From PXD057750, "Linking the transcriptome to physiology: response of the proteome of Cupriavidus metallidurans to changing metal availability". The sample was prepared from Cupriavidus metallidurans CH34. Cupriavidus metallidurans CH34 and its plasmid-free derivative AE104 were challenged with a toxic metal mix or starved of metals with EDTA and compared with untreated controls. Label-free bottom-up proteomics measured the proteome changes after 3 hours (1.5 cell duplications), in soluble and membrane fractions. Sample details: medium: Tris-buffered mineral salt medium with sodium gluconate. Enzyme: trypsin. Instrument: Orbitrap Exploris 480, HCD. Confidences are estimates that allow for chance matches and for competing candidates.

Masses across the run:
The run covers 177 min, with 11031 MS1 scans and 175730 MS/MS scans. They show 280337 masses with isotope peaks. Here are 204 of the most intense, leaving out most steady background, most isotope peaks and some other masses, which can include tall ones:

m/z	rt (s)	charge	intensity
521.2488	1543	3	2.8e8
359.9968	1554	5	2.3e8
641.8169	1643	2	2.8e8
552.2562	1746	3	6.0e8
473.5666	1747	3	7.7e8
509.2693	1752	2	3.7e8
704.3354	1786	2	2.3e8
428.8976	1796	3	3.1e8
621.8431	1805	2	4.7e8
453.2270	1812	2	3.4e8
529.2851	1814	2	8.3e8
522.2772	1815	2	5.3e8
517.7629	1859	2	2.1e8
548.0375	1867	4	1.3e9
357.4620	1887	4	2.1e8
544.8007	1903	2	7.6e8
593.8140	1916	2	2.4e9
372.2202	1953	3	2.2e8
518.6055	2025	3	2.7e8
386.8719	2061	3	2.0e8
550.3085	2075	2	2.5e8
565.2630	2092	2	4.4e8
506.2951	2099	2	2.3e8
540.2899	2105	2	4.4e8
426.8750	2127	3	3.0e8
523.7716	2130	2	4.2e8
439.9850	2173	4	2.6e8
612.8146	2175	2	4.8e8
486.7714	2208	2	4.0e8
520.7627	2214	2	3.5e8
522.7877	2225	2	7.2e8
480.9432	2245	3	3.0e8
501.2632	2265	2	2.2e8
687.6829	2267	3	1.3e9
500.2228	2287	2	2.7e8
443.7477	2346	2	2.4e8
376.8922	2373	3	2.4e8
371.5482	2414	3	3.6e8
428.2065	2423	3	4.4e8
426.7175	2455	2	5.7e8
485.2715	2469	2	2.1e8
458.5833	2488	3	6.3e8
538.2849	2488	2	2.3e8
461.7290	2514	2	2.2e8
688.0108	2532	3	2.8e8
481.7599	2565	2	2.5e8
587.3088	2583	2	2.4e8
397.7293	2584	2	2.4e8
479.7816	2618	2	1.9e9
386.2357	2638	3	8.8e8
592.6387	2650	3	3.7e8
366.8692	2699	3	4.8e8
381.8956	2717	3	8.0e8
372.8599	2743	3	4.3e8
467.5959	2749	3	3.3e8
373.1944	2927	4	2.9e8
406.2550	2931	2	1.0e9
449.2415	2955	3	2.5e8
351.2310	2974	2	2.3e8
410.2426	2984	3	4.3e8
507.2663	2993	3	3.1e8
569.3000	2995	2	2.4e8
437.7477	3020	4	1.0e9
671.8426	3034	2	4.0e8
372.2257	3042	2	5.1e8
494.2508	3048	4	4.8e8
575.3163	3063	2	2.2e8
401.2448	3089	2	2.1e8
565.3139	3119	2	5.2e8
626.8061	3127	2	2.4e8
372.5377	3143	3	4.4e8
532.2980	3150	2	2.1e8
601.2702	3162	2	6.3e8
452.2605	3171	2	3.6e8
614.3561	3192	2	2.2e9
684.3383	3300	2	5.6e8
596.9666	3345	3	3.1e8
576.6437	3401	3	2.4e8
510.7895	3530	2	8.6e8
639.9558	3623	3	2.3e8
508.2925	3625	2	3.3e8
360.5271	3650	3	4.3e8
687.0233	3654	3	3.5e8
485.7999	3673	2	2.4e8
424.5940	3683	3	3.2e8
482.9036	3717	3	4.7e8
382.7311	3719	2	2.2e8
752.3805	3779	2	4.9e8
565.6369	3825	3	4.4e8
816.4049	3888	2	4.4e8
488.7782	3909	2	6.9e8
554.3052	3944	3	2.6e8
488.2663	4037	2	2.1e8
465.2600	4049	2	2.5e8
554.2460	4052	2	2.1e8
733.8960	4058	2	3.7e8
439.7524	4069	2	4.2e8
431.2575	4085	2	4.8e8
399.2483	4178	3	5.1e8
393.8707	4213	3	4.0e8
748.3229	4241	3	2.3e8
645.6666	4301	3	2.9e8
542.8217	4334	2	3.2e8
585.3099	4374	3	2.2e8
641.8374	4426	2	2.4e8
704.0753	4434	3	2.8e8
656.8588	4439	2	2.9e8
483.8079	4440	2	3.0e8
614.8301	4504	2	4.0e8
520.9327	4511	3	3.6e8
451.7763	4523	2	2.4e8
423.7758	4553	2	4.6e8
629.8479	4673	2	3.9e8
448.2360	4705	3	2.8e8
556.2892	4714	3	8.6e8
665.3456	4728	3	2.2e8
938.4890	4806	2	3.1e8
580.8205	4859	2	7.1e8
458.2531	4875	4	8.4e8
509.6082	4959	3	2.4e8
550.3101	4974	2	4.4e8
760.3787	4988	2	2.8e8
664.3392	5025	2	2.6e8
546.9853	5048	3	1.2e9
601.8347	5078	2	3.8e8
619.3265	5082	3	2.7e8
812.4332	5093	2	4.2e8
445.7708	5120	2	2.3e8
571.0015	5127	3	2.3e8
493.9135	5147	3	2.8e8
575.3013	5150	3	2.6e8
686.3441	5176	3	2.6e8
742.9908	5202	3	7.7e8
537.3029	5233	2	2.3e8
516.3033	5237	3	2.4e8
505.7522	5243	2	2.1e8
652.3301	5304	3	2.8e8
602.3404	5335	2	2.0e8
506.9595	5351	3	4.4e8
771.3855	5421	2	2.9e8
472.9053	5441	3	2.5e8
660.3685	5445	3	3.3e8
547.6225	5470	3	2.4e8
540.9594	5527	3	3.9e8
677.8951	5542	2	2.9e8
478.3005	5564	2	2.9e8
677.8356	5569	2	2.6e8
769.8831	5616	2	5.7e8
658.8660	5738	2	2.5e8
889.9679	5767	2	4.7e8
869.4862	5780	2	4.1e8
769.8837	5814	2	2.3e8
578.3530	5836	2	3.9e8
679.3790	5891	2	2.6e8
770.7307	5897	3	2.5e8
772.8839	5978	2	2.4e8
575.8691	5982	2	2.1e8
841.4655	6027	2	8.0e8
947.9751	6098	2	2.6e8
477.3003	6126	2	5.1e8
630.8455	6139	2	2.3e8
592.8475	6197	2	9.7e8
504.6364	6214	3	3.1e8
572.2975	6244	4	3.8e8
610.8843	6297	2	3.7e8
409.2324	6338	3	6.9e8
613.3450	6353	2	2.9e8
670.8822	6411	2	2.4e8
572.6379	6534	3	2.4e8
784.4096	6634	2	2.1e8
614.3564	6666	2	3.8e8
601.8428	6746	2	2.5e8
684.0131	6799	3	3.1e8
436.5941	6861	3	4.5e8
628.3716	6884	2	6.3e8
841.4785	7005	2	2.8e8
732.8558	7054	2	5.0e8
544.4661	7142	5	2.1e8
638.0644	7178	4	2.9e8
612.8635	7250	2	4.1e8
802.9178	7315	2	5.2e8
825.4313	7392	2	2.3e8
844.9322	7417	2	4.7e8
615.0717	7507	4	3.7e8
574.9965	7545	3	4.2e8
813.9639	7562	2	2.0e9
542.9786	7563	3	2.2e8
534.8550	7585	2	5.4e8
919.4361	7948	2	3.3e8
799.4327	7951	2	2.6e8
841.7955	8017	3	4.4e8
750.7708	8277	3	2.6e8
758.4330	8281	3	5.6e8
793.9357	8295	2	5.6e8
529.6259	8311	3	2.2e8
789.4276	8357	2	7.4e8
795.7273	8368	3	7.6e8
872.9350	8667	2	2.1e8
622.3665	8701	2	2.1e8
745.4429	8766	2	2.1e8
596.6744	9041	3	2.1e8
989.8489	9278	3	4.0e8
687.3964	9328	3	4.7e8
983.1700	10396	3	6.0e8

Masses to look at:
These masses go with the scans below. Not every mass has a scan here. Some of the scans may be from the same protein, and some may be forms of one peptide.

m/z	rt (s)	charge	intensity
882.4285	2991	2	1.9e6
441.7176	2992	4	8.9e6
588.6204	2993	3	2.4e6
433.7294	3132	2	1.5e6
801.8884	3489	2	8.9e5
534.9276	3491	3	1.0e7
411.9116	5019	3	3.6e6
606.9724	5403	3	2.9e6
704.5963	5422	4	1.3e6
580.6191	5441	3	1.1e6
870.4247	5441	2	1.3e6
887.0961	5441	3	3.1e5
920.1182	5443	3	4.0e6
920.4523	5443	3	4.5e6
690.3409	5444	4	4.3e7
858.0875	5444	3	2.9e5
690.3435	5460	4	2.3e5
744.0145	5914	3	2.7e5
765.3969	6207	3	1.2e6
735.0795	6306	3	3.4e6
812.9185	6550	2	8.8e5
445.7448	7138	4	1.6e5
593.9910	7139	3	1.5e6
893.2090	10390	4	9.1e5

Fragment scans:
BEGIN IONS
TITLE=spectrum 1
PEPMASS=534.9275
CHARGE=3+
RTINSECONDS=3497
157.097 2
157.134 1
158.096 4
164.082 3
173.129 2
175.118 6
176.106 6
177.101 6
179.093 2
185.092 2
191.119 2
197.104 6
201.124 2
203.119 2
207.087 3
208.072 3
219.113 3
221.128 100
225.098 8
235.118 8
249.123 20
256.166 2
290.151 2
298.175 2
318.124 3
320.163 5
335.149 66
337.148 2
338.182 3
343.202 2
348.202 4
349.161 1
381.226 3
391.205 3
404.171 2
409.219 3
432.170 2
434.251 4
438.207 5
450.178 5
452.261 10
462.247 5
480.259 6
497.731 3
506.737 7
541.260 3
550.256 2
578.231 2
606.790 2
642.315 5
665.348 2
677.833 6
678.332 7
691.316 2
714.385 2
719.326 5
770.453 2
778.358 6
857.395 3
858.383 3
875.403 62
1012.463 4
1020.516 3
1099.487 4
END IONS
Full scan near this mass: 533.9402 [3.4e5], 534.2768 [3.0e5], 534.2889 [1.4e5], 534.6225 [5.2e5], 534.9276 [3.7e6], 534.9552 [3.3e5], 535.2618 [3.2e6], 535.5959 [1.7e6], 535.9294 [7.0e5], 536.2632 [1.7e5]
Suggested sequence: TFAALSHPSLQN(deam)C(cam)R
Reliability: secure, 99%
Fragment ions: y1 +R = 175.118; y2 +C(cam) = 335.149; y3 +N(deam) = 450.178; y4 +Q = 578.231; y5 +L = 691.316; y6 +S = 778.358; y7 +P = 875.403; y7(2+) = 438.207; y8 +H = 1012.463; y8(2+) = 506.737; y9 +S = 1099.487; y9(2+) = 550.256; y10(2+) +L = 606.790; y11(2+) +A = 642.315; y12(2+) +A = 677.833; b2 +TF = 249.123; b3 +A = 320.163; b4 +A = 391.205; y2-17 = 318.124; y3-18 = 432.170; y7-18 = 857.395; y7-17 = 858.383; y8-18(2+) = 497.731; a2 = 221.128; PS-28 internal = 157.097; LS-28 internal = 173.129; PS internal = 185.092; FA-28 internal = 191.119; SH-28 internal = 197.104; LS internal = 201.124; SH-18 internal = 207.087; FA internal = 219.113; SH internal = 225.098; HP internal = 235.118; AAL internal = 256.166; FAA internal = 290.151; PSL internal = 298.175; LSH internal = 338.182; ALSH internal = 409.219; PSLQN(deam) internal = 541.260; y12(2+) iso1 = 678.332

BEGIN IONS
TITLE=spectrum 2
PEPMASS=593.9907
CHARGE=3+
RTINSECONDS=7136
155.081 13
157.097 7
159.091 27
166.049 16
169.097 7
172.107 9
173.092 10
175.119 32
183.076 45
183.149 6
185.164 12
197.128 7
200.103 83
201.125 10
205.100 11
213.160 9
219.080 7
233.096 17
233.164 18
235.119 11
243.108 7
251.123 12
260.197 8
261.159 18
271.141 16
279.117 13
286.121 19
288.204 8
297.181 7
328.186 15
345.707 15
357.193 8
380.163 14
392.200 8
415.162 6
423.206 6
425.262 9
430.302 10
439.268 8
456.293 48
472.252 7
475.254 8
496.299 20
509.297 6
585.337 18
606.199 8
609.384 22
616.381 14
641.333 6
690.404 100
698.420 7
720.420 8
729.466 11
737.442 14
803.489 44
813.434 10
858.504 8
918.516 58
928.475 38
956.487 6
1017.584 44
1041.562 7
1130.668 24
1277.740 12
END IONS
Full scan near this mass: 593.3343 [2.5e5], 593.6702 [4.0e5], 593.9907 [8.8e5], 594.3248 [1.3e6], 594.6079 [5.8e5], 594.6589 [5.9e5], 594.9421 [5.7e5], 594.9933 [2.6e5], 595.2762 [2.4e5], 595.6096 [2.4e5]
Suggested sequence: AQATMFLVDLPHPAIR
Reliability: secure, 99%
Fragment ions: y1 +R = 175.119; y2 +I = 288.204; y4 +PA = 456.293; y5(2+) +H = 297.181; y6 +P = 690.404; y6(2+) = 345.707; y7 +L = 803.489; y8 +D = 918.516; y9 +V = 1017.584; y9(2+) = 509.297; y10 +L = 1130.668; y11 +F = 1277.740; b2 +AQ = 200.103; b3 +A = 271.141; y4-17 = 439.268; b2-17 = 183.076; a2 = 172.107; AT-18 internal = 155.081; PA internal = 169.097; AT internal = 173.092; LV-28 internal = 185.164; TM-28 internal = 205.100; LV internal = 213.160; TM internal = 233.096; FL-28 internal = 233.164; PH internal = 235.119; MF-28 internal = 251.123; FL internal = 261.159; MF internal = 279.117; LVD internal = 328.186; TMF internal = 380.163; MFL internal = 392.200; FLVD internal = 475.254
Probably co-isolated: RLDSLLDDLQIAHLR, charge 3, m/z 593.34; its peaks: y3 = 425.262; b4 = 472.252; y4 = 496.299; b5 = 585.337; y5 = 609.384; b6 = 698.420; y6 = 737.442; b8 = 928.475; b9 = 1041.562

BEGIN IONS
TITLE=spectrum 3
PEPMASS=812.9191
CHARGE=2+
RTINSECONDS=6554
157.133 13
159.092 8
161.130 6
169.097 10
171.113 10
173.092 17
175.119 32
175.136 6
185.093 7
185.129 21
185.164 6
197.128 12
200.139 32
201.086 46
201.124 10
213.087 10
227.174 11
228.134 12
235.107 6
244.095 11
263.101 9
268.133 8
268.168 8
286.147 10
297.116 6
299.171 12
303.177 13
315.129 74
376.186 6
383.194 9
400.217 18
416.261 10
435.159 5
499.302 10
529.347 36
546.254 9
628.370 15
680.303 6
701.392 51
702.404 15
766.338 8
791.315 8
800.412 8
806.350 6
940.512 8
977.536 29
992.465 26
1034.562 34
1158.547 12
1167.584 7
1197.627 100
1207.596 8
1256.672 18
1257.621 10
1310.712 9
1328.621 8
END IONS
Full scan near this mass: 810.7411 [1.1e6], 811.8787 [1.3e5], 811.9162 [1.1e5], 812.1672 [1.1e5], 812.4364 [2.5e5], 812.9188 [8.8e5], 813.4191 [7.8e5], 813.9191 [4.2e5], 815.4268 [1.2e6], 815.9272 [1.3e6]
Suggested sequence: no peptide assigned

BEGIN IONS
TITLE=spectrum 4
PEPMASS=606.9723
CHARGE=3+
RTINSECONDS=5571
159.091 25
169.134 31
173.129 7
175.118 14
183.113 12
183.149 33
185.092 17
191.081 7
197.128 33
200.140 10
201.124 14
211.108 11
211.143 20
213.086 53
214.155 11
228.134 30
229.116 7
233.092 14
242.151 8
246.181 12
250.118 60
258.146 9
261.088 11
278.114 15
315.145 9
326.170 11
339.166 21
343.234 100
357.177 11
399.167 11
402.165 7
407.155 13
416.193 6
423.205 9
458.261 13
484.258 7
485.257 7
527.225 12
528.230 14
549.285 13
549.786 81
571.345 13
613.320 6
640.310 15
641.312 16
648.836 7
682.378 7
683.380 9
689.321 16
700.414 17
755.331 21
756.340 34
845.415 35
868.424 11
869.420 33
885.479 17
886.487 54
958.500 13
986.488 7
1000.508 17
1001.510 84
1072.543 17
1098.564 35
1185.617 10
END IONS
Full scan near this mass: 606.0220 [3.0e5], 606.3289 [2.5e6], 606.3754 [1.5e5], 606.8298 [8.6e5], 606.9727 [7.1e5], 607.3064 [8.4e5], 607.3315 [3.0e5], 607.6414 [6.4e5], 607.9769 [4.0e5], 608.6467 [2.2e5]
Suggested sequence: NYEVQINIGVHEFEK
Reliability: secure, 99%
Fragment ions: y5 = 689.321; y7 +GV = 845.415; y7(2+) = 423.205; y8 +I = 958.500; y9 +N = 1072.543; y10 +I = 1185.617; b2 +NY = 278.114; b3 +E = 407.155; y2-18 = 258.146; y11-17(2+) = 648.836; b2-17 = 261.088; a2 = 250.118
Probably co-isolated: LPDWQLDPVK, charge 2, m/z 605.83; its peaks: b2 = 211.143; y2 = 246.181; b3 = 326.170; y3 = 343.234; y4 = 458.261; y5 = 571.345; b5 = 640.310; b7 = 868.424; y7 = 885.479; y8 = 1000.508

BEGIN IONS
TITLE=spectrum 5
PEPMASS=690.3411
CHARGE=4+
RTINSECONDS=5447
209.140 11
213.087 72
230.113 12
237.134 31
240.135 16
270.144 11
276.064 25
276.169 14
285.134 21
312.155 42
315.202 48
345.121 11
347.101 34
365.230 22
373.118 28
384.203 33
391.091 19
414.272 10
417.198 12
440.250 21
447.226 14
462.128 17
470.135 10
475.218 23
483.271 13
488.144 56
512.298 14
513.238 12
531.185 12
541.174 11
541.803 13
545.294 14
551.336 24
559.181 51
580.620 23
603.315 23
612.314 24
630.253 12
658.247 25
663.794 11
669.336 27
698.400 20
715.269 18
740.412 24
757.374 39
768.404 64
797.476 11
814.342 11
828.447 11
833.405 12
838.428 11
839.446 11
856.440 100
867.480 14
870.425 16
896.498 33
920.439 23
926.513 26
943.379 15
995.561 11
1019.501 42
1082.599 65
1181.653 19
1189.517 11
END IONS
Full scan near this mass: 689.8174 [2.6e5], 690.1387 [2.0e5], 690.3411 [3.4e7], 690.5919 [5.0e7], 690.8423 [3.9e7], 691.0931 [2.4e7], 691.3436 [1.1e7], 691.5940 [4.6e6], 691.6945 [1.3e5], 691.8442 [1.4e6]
Suggested sequence: VSTEKPDVYPDC(cam)DAVGVEVFHVKPA
Reliability: secure, 99%
Fragment ions: y3 +KPA = 315.202; y4 +V = 414.272; y5 +H = 551.336; y5(2+) = 276.169; y6 +F = 698.400; y8 +EV = 926.513; y10 +GV = 1082.599; y10(2+) = 541.803; y16(2+) = 870.425; y16(3+) = 580.620; b4 = 417.198; b5 +K = 545.294; b7 +PD = 757.374; b8 +V = 856.440; b9 +Y = 1019.501; b3-18 = 270.144; b8-18 = 838.428; a8 = 828.447; PDV internal = 312.155; C(cam)DA internal = 347.101; HVK internal = 365.230; PDC(cam) internal = 373.118; VFH internal = 384.203; DC(cam)D internal = 391.091; KPDV internal = 440.250; DC(cam)DA internal = 462.128; PDVY internal = 475.218; VFHV internal = 483.271; PDC(cam)D internal = 488.144; FHVK internal = 512.298; PDC(cam)DA internal = 559.181; PDC(cam)DAV internal = 658.247

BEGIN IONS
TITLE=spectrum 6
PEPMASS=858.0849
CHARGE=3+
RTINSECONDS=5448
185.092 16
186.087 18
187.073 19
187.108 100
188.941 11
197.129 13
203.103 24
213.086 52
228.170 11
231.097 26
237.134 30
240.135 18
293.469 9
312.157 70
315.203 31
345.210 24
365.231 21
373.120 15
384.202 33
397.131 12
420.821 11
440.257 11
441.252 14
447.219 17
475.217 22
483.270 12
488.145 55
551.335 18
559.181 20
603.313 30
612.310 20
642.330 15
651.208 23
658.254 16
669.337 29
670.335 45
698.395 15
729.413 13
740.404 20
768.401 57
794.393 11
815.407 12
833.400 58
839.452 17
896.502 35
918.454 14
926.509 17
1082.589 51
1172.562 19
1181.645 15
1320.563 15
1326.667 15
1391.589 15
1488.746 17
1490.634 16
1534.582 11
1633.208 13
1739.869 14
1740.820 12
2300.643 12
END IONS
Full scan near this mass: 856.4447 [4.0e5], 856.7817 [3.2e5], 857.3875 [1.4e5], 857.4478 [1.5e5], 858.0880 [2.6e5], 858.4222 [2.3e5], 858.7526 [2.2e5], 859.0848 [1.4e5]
Against scan 5, this peptide measures about 186.10 Da lighter. The two peak together, so the shorter may have broken off the longer in the ion source. Shared peaks include scan 5's y3, y5, y6, y8 and y10. Moved by the same mass: that scan's b4 to 231.097 (b2 here), b8 to 670.335 (b6 here), b9 to 833.400 (b7 here).
Suggested sequence: TEKPDVYPDC(cam)DAVGVEVFHVKPA
Reliability: secure, 99%
Fragment ions: y2 +PA = 187.108; y3 +K = 315.203; y5 +HV = 551.335; y6 +F = 698.395; y8 +EV = 926.509; y10 +GV = 1082.589; y11 +V = 1181.645; y16 = 1739.869; b2 +TE = 231.097; b6 = 670.335; b7 +Y = 833.400; b11 = 1320.563; b12 +A = 1391.589; b13 +V = 1490.634; b2-18 = 213.086; b7-18 = 815.407; a2 = 203.103; PDV internal = 312.157; HVK internal = 365.231; PDC(cam) internal = 373.120; VFH internal = 384.202; PDVY internal = 475.217; VFHV internal = 483.270; PDC(cam)D internal = 488.145; PDC(cam)DA internal = 559.181; PDC(cam)DAV internal = 658.254

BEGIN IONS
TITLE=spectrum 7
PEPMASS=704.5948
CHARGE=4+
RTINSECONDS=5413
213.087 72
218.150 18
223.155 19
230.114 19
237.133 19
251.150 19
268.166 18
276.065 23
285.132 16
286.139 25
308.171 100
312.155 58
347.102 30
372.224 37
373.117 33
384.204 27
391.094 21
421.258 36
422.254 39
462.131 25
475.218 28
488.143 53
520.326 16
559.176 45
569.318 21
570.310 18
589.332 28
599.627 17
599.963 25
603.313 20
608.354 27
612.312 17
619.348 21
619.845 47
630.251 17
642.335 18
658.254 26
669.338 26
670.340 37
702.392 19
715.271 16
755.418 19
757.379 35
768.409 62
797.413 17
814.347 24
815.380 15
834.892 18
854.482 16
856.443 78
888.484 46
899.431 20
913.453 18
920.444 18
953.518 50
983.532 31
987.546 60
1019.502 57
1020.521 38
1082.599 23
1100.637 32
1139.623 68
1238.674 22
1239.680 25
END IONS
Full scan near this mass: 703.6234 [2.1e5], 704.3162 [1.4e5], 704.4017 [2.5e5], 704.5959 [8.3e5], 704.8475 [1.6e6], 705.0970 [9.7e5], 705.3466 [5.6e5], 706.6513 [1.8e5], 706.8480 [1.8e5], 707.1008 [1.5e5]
Against scan 5, the neutral mass is about 57.01 Da heavier. The peaks in common include scan 5's b7, b8 and b9. Shifted by that mass: scan 5's y3 to 372.224, y5 to 608.354, y6 to 755.418, y8 to 983.532, y10 to 1139.623.
Suggested sequence: VSTEKPDVYPDC(cam)DAVGVEVFHVK(cam)PA
Reliability: favoured, 65%
Next best: VSTEKPDVYPDC(cam)DAVGVEVFH(cam)VKPA - outside chance, 5%; none of these - outside chance, 30%
The peaks do not settle the modification site.
Fragment ions (top candidate): y3 +K(cam)PA = 372.224; y5 +HV = 608.354; y6 +F = 755.418; y7 +V = 854.482; y8 +E = 983.532; y9 +V = 1082.599; y10 +G = 1139.623; y10(2+) = 570.310; y11 +V = 1238.674; y11(2+) = 619.845; y16(3+) = 599.627; b6 = 642.335; b7 +D = 757.379; b8 +V = 856.443; b9 +Y = 1019.502; b22(3+) = 815.380; DAV internal = 286.139; PDV internal = 312.155; C(cam)DA internal = 347.102; PDC(cam) internal = 373.117; VFH internal = 384.204; DC(cam)D internal = 391.094; HVK(cam) internal = 422.254; DC(cam)DA internal = 462.131; PDVY internal = 475.218; PDC(cam)D internal = 488.143; FHVK(cam) internal = 569.318; PDC(cam)DAV internal = 658.254; y16(3+) iso1 = 599.963; y11 iso1 = 1239.680

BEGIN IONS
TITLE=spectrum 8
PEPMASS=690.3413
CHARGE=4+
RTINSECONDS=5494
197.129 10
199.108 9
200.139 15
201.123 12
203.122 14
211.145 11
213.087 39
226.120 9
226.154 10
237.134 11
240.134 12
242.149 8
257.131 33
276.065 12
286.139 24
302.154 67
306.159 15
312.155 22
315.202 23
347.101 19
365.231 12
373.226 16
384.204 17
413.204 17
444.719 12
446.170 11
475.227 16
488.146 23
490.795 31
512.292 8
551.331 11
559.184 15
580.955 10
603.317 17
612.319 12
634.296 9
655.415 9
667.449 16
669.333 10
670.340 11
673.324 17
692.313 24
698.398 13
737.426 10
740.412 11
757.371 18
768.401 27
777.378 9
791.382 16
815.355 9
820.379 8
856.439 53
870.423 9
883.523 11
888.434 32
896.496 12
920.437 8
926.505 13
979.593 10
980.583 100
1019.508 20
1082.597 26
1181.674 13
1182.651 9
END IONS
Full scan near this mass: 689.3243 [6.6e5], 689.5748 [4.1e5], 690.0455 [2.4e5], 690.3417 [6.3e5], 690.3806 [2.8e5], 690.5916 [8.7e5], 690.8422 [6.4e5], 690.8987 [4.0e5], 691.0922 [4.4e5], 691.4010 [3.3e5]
The same precursor as scan 5. Recurring here: that scan's b8, b9, y3, y5, y6, y8, y10 and y16(2+).
Suggested sequence: VSTEKPDVYPDC(cam)DAVGVEVFHVKPA
Reliability: probable, 90%
Fragment ions: y3 +KPA = 315.202; y5 +HV = 551.331; y6 +F = 698.398; y8 +EV = 926.505; y10 +GV = 1082.597; y11 +V = 1181.674; y16(2+) = 870.423; b7 = 757.371; b8 +V = 856.439; b9 +Y = 1019.508
Probably co-isolated: KVLNIVPSLDTPVC(cam)QASAR, charge 3, m/z 690.05; its peaks: b6 = 667.449; y6 = 692.313; y7 = 791.382; y8 = 888.434

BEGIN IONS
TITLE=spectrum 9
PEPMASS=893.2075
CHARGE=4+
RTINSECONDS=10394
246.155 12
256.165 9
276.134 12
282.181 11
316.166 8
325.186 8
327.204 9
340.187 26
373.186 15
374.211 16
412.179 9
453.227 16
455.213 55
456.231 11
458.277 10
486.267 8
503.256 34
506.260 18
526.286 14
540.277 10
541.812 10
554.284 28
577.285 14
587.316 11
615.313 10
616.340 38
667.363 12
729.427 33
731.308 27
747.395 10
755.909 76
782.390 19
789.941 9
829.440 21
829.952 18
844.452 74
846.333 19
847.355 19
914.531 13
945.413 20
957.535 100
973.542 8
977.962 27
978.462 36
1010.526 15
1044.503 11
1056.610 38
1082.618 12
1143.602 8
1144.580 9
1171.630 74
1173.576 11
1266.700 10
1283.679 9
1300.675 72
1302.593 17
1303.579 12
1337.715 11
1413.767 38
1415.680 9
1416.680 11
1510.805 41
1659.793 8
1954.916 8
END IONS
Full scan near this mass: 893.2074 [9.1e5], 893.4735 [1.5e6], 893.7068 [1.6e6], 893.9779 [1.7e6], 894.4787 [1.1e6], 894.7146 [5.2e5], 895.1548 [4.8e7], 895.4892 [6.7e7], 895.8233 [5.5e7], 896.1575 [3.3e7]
Suggested sequence: VLVNIDLFVSLAETTPQADKLEEVVDYDFMR
Reliability: probable, 90%
Fragment ions: y3 +FMR = 453.227; y5 +YD = 731.308; y6 +D = 846.333; y7 +V = 945.413; y16 = 1954.916; y16(2+) = 977.962; b8 = 914.531; b10-18 = 1082.618; y16(2+) iso1 = 978.462

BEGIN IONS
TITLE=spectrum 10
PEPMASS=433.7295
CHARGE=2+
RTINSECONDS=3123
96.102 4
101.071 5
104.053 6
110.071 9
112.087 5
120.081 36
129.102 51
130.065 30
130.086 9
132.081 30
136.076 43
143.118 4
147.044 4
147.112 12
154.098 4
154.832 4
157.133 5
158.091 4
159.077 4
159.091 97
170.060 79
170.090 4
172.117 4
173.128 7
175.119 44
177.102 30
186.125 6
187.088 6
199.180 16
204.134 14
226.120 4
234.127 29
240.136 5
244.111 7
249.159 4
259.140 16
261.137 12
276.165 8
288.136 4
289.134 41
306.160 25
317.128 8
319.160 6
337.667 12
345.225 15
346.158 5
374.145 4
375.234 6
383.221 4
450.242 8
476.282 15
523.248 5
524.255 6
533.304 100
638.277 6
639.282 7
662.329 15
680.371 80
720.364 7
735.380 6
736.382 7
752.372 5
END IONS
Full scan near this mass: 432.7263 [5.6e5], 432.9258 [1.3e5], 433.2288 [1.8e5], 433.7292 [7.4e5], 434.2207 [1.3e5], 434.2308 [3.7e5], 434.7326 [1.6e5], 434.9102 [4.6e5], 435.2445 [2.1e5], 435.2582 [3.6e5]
Suggested sequence: WFGTVTR
Reliability: secure, 99%
Fragment ions: y1 +R = 175.119; y2 +T = 276.165; y3 +V = 375.234; y4 +T = 476.282; y5 +G = 533.304; y6 +F = 680.371; y1-17 = 158.091; y2-17 = 259.140; a2 = 306.160; GT internal = 159.077; imm R-17 = 112.087; imm F = 120.081; imm W = 159.091

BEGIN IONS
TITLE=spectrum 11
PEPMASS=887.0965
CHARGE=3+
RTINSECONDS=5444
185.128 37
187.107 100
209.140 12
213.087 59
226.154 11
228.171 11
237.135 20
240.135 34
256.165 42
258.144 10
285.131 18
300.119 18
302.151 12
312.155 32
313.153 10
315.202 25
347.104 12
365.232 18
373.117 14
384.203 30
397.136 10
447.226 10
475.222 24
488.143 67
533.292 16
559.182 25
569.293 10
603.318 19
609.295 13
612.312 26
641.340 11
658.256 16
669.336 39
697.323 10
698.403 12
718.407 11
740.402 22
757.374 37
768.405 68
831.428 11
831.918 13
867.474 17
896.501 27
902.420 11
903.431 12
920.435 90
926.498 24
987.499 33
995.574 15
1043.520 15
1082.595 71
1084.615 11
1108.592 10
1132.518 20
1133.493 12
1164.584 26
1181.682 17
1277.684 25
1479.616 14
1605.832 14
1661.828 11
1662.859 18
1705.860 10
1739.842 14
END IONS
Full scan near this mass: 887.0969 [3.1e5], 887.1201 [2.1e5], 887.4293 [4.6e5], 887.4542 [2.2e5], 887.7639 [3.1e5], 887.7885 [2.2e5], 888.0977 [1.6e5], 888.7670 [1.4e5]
Against scan 6, this peptide measures about 87.03 Da heavier. The peaks in common include scan 6's y2, y3, y6, y8, y10 and y16. Moved by the same mass: that scan's b6 to 757.374 (b7 here), b7 to 920.435 (b8 here).
Suggested sequence: STEKPDVYPDC(cam)DAVGVEVFHVKPA
Reliability: probable, 90%
Fragment ions: y2 +PA = 187.107; y3 +K = 315.202; y6 +FHV = 698.403; y8 +EV = 926.498; y10 +GV = 1082.595; y11 +V = 1181.682; y16 = 1739.842; b7 = 757.374; b8 +Y = 920.435; b10 +PD = 1132.518; y10-17(2+) = 533.292; b3-18 = 300.119; b8-18 = 902.420; VGV internal = 256.165; PDV internal = 312.155; C(cam)DA internal = 347.104; HVK internal = 365.232; PDC(cam) internal = 373.117; VFH internal = 384.203; PDVY internal = 475.222; PDC(cam)D internal = 488.143; PDC(cam)DA internal = 559.182; b8-18 iso1 = 903.431

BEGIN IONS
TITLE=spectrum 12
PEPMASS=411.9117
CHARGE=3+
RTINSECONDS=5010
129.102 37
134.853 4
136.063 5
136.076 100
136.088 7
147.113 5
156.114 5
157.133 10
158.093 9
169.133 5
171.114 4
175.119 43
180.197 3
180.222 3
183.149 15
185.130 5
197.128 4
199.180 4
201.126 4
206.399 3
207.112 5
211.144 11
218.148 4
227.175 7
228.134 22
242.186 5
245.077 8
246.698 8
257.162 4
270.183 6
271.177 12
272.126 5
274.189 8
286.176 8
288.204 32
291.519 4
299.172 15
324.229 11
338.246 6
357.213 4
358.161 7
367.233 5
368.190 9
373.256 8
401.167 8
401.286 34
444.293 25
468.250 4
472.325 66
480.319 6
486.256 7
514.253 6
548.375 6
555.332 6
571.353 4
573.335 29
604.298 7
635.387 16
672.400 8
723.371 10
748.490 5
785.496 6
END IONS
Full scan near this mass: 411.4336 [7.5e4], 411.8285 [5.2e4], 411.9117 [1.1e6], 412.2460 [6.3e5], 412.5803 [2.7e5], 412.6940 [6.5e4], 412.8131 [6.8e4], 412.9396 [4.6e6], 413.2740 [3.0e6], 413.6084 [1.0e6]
Suggested sequence: IKDELYAILR
Reliability: secure, 99%
Fragment ions: y1 +R = 175.119; y2 +L = 288.204; y3 +I = 401.286; y4 +A = 472.325; y5 +Y = 635.387; b2 +IK = 242.186; b3 +D = 357.213; b4 +E = 486.256; y1-17 = 158.093; y2-17 = 271.177; b4-18 = 468.250; AI-28 internal = 157.133; AI internal = 185.130; IL-28 internal = 199.180; IL internal = 227.175; DE internal = 245.077; DEL internal = 358.161; imm Y = 136.076

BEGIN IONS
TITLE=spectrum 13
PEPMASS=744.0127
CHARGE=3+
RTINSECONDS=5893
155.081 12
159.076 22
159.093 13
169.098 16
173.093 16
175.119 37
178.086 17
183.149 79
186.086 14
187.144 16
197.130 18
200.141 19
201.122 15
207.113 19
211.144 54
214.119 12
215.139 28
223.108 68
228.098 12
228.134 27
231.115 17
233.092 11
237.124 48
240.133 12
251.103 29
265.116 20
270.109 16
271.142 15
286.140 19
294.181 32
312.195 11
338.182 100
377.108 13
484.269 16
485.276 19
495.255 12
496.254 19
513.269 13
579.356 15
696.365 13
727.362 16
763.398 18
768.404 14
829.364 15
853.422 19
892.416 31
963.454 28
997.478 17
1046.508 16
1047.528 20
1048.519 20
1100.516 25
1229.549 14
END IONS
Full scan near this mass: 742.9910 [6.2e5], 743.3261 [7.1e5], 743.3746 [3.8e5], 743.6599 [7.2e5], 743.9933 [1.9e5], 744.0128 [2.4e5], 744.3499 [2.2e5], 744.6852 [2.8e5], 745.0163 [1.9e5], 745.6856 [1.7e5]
Suggested sequence: no peptide assigned

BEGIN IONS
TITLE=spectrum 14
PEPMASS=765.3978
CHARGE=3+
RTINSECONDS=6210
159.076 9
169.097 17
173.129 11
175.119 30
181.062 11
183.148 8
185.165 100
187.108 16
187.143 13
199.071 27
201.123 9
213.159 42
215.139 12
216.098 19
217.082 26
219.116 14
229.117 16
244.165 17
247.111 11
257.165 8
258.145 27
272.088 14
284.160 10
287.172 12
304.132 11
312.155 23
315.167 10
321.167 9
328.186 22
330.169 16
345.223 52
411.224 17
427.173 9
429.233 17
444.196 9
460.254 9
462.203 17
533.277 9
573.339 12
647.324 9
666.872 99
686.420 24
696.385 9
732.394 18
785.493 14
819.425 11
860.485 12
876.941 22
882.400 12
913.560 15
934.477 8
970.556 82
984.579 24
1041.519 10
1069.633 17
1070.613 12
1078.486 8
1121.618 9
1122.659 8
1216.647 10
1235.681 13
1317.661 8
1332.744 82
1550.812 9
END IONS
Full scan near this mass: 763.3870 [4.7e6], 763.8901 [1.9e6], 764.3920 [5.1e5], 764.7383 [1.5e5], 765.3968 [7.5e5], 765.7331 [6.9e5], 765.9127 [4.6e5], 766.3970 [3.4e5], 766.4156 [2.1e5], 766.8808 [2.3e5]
Suggested sequence: VIDTIDSSMPGGHAQVLIDGLR
Reliability: secure, 99%
Fragment ions: y1 +R = 175.119; y3 +GL = 345.223; y4 +D = 460.254; y5 +I = 573.339; y5(2+) = 287.172; y6 +L = 686.420; y7 +V = 785.493; y8 +Q = 913.560; y9 +A = 984.579; y12 +GGH = 1235.681; y13 +P = 1332.744; y13(2+) = 666.872; y14(2+) +M = 732.394; y15 +S = 1550.812; y16(2+) +S = 819.425; y17(2+) +D = 876.941; y20(2+) +DTI = 1041.519; b2 +VI = 213.159; b3 +D = 328.186; b4 +T = 429.233; b4-18 = 411.224; a2 = 185.165; TI-28 internal = 187.143; DT-18 internal = 199.071; ID-28 internal = 201.123; TI internal = 215.139; DT internal = 217.082; ID internal = 229.117; IDT-18 internal = 312.155; IDT internal = 330.169
Probably co-isolated: SAGVM(ox)VPDVATLVQK, charge 2, m/z 765.91; its peaks: b2 = 159.076; b3 = 216.098; b4 = 315.167; b5 = 462.203; y9 = 970.556; y10 = 1069.633

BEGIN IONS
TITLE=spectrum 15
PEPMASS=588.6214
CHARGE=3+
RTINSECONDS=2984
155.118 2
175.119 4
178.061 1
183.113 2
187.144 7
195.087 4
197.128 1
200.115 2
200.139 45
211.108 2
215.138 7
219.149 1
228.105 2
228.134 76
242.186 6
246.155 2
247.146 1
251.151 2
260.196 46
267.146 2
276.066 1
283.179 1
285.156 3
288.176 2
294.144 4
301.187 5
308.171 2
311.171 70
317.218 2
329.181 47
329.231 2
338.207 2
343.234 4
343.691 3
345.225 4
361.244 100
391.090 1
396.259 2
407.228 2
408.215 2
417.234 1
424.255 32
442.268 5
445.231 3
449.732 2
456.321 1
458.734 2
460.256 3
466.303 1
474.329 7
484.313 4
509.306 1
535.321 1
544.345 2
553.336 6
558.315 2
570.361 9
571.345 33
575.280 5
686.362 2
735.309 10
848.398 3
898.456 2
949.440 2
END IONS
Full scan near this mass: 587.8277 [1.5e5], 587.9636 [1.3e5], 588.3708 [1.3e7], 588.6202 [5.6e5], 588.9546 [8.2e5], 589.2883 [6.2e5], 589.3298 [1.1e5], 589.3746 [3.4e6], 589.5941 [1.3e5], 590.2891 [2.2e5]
Suggested sequence: GHIHLQETLC(cam)DDVAR
Reliability: probable, 90%
Fragment ions: y1 +R = 175.119; y2 +A = 246.155; y3 +V = 345.225; y4 +D = 460.256; y5 +D = 575.280; y6 +C(cam) = 735.309; y7 +L = 848.398; y8 +T = 949.440; b2 +GH = 195.087; b3 +I = 308.171; b4 +H = 445.231; b5 +L = 558.315; b6 +Q = 686.362; b6(2+) = 343.691; b7(2+) +E = 408.215; b8(2+) +T = 458.734; b8-18 = 898.456; b8-18(2+) = 449.732; a4 = 417.234

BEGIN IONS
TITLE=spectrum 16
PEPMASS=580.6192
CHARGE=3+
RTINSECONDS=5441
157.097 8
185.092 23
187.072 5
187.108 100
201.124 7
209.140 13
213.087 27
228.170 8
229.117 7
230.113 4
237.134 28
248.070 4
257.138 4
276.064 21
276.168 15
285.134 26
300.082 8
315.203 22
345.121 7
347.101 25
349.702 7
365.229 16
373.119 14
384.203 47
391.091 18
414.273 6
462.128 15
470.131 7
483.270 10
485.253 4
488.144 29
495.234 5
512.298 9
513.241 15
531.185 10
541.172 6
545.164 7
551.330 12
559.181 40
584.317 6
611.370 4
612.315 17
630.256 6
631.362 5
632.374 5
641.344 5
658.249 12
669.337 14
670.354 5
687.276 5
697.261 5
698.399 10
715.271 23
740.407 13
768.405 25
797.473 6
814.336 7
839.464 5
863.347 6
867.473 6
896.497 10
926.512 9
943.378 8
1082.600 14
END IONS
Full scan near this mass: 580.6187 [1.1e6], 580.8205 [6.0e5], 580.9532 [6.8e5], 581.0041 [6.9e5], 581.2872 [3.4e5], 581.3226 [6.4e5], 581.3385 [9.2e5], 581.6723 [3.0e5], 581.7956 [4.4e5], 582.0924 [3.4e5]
Against scan 6, the neutral mass is about 832.40 Da lighter. Shared peaks include scan 6's y2, y3, y5, y6, y8 and y10. Shifted by that mass: that scan's b12 to 559.181 (b5 here), b13 to 658.249 (b6 here).
Suggested sequence: PDC(cam)DAVGVEVFHVKPA
Reliability: secure, 99%
Fragment ions: y2 +PA = 187.108; y3 +K = 315.203; y4 +V = 414.273; y5 +H = 551.330; y5(2+) = 276.168; y6 +F = 698.399; y6(2+) = 349.702; y7 +V = 797.473; y8 +E = 926.512; y10 +GV = 1082.600; b2 +PD = 213.087; b3 +C(cam) = 373.119; b4 +D = 488.144; b5 +A = 559.181; b6 +V = 658.249; b7 +G = 715.271; b8 +V = 814.336; b9 +E = 943.378; b4-18 = 470.131; b5-18 = 541.172; b7-18 = 697.261; a2 = 185.092; a3 = 345.121; a5 = 531.185; a6 = 630.256; a7 = 687.276; VG internal = 157.097; DA internal = 187.072; VE-28 internal = 201.124; HV-28 internal = 209.140; VK internal = 228.170; VE internal = 229.117; HV internal = 237.134; DC(cam)-28 internal = 248.070; FH-28 internal = 257.138; DC(cam) internal = 276.064; FH internal = 285.134; C(cam)DA internal = 347.101; HVK internal = 365.229; VFH internal = 384.203; DC(cam)D internal = 391.091; DC(cam)DA internal = 462.128; VFHV internal = 483.270; FHVK internal = 512.298

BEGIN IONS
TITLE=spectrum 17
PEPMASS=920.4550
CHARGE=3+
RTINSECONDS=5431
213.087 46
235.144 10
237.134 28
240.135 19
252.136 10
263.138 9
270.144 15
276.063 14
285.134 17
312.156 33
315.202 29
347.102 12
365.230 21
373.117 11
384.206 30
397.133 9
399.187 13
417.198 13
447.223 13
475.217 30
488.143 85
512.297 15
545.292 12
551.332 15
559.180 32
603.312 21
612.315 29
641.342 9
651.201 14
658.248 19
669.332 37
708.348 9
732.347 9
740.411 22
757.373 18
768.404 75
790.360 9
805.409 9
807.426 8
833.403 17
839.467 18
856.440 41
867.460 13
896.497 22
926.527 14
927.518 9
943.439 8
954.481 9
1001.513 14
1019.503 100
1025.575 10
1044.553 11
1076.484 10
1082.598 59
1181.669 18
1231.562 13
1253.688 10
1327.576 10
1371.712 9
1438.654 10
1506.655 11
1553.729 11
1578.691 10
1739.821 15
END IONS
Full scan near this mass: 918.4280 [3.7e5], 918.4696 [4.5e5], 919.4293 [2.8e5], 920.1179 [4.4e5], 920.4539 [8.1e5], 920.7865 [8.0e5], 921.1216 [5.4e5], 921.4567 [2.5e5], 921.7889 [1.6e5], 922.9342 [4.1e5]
Suggested sequence: VSTEKPDVYPDC(cam)DAVGVEVFHVKPA picked at isotope +1
Reliability: secure, 99%
Fragment ions: y3 +KPA = 315.202; y5 +HV = 551.332; y9 = 1025.575; y10 +G = 1082.598; y11 +V = 1181.669; b4 = 417.198; b5 +K = 545.292; b7 +PD = 757.373; b8 +V = 856.440; b9 +Y = 1019.503; y17-17(2+) = 943.439; b3-18 = 270.144; b4-18 = 399.187; PDV internal = 312.156; C(cam)DA internal = 347.102; HVK internal = 365.230; PDC(cam) internal = 373.117; VFH internal = 384.206; PDVY internal = 475.217; PDC(cam)D internal = 488.143; FHVK internal = 512.297; PDC(cam)DA internal = 559.180; PDC(cam)DAV internal = 658.248

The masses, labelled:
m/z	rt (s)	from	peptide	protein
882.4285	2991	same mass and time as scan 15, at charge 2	GHIHLQETLC(cam)DDVAR	folB
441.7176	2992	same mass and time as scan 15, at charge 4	GHIHLQETLC(cam)DDVAR	folB
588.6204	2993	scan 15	GHIHLQETLC(cam)DDVAR	folB
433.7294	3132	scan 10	WFGTVTR	Acyl-CoA dehydrogenase-like protein (Q1LEF1)
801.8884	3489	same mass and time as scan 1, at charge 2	TFAALSHPSLQN(deam)C(cam)R	folB
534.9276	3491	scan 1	TFAALSHPSLQN(deam)C(cam)R	folB
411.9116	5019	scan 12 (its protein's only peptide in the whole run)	IKDELYAILR	DUF465 domain-containing protein (Q1LDQ6) (rests on one peptide)
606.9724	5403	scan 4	NYEVQINIGVHEFEK	folB
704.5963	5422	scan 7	VSTEKPDVYPDC(cam)DAVGVEVFHVK(cam)PA (uncertain)	folB, if the peptide is right
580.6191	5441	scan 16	PDC(cam)DAVGVEVFHVKPA	folB
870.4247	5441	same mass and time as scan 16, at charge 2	PDC(cam)DAVGVEVFHVKPA	folB
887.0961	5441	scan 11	STEKPDVYPDC(cam)DAVGVEVFHVKPA	folB
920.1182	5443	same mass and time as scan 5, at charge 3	VSTEKPDVYPDC(cam)DAVGVEVFHVKPA	folB
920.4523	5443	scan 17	VSTEKPDVYPDC(cam)DAVGVEVFHVKPA picked at isotope +1	folB
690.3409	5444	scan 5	VSTEKPDVYPDC(cam)DAVGVEVFHVKPA	folB
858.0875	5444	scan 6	TEKPDVYPDC(cam)DAVGVEVFHVKPA	folB
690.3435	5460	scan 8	VSTEKPDVYPDC(cam)DAVGVEVFHVKPA	folB
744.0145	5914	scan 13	unknown	-
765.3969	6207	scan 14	VIDTIDSSMPGGHAQVLIDGLR	Acyl-CoA dehydrogenase-like protein (Q1LEF1)
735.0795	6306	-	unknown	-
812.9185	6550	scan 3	unknown	-
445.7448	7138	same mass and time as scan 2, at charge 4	AQATMFLVDLPHPAIR	Acyl-CoA dehydrogenase-like protein (Q1LEF1)
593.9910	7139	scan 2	AQATMFLVDLPHPAIR	Acyl-CoA dehydrogenase-like protein (Q1LEF1)
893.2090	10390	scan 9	VLVNIDLFVSLAETTPQADKLEEVVDYDFMR	folB

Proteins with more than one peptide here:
- Scans 1, 4, 5, 6, 8, 9, 11, 15, 16 and 17: 8 peptides of dihydroneopterin aldolase (folB, Q1LS07). These scans cover residues 2-15, 21-35, 41-71, 81-95 and 108-132 of its 132 residues. Scan 7 may belong here too.
- Scans 2, 10 and 14: 3 peptides of Acyl-CoA dehydrogenase-like protein (Rmet_4613, Q1LEF1). These scans cover residues 187-202, 206-227 and 259-265 of its 397 residues.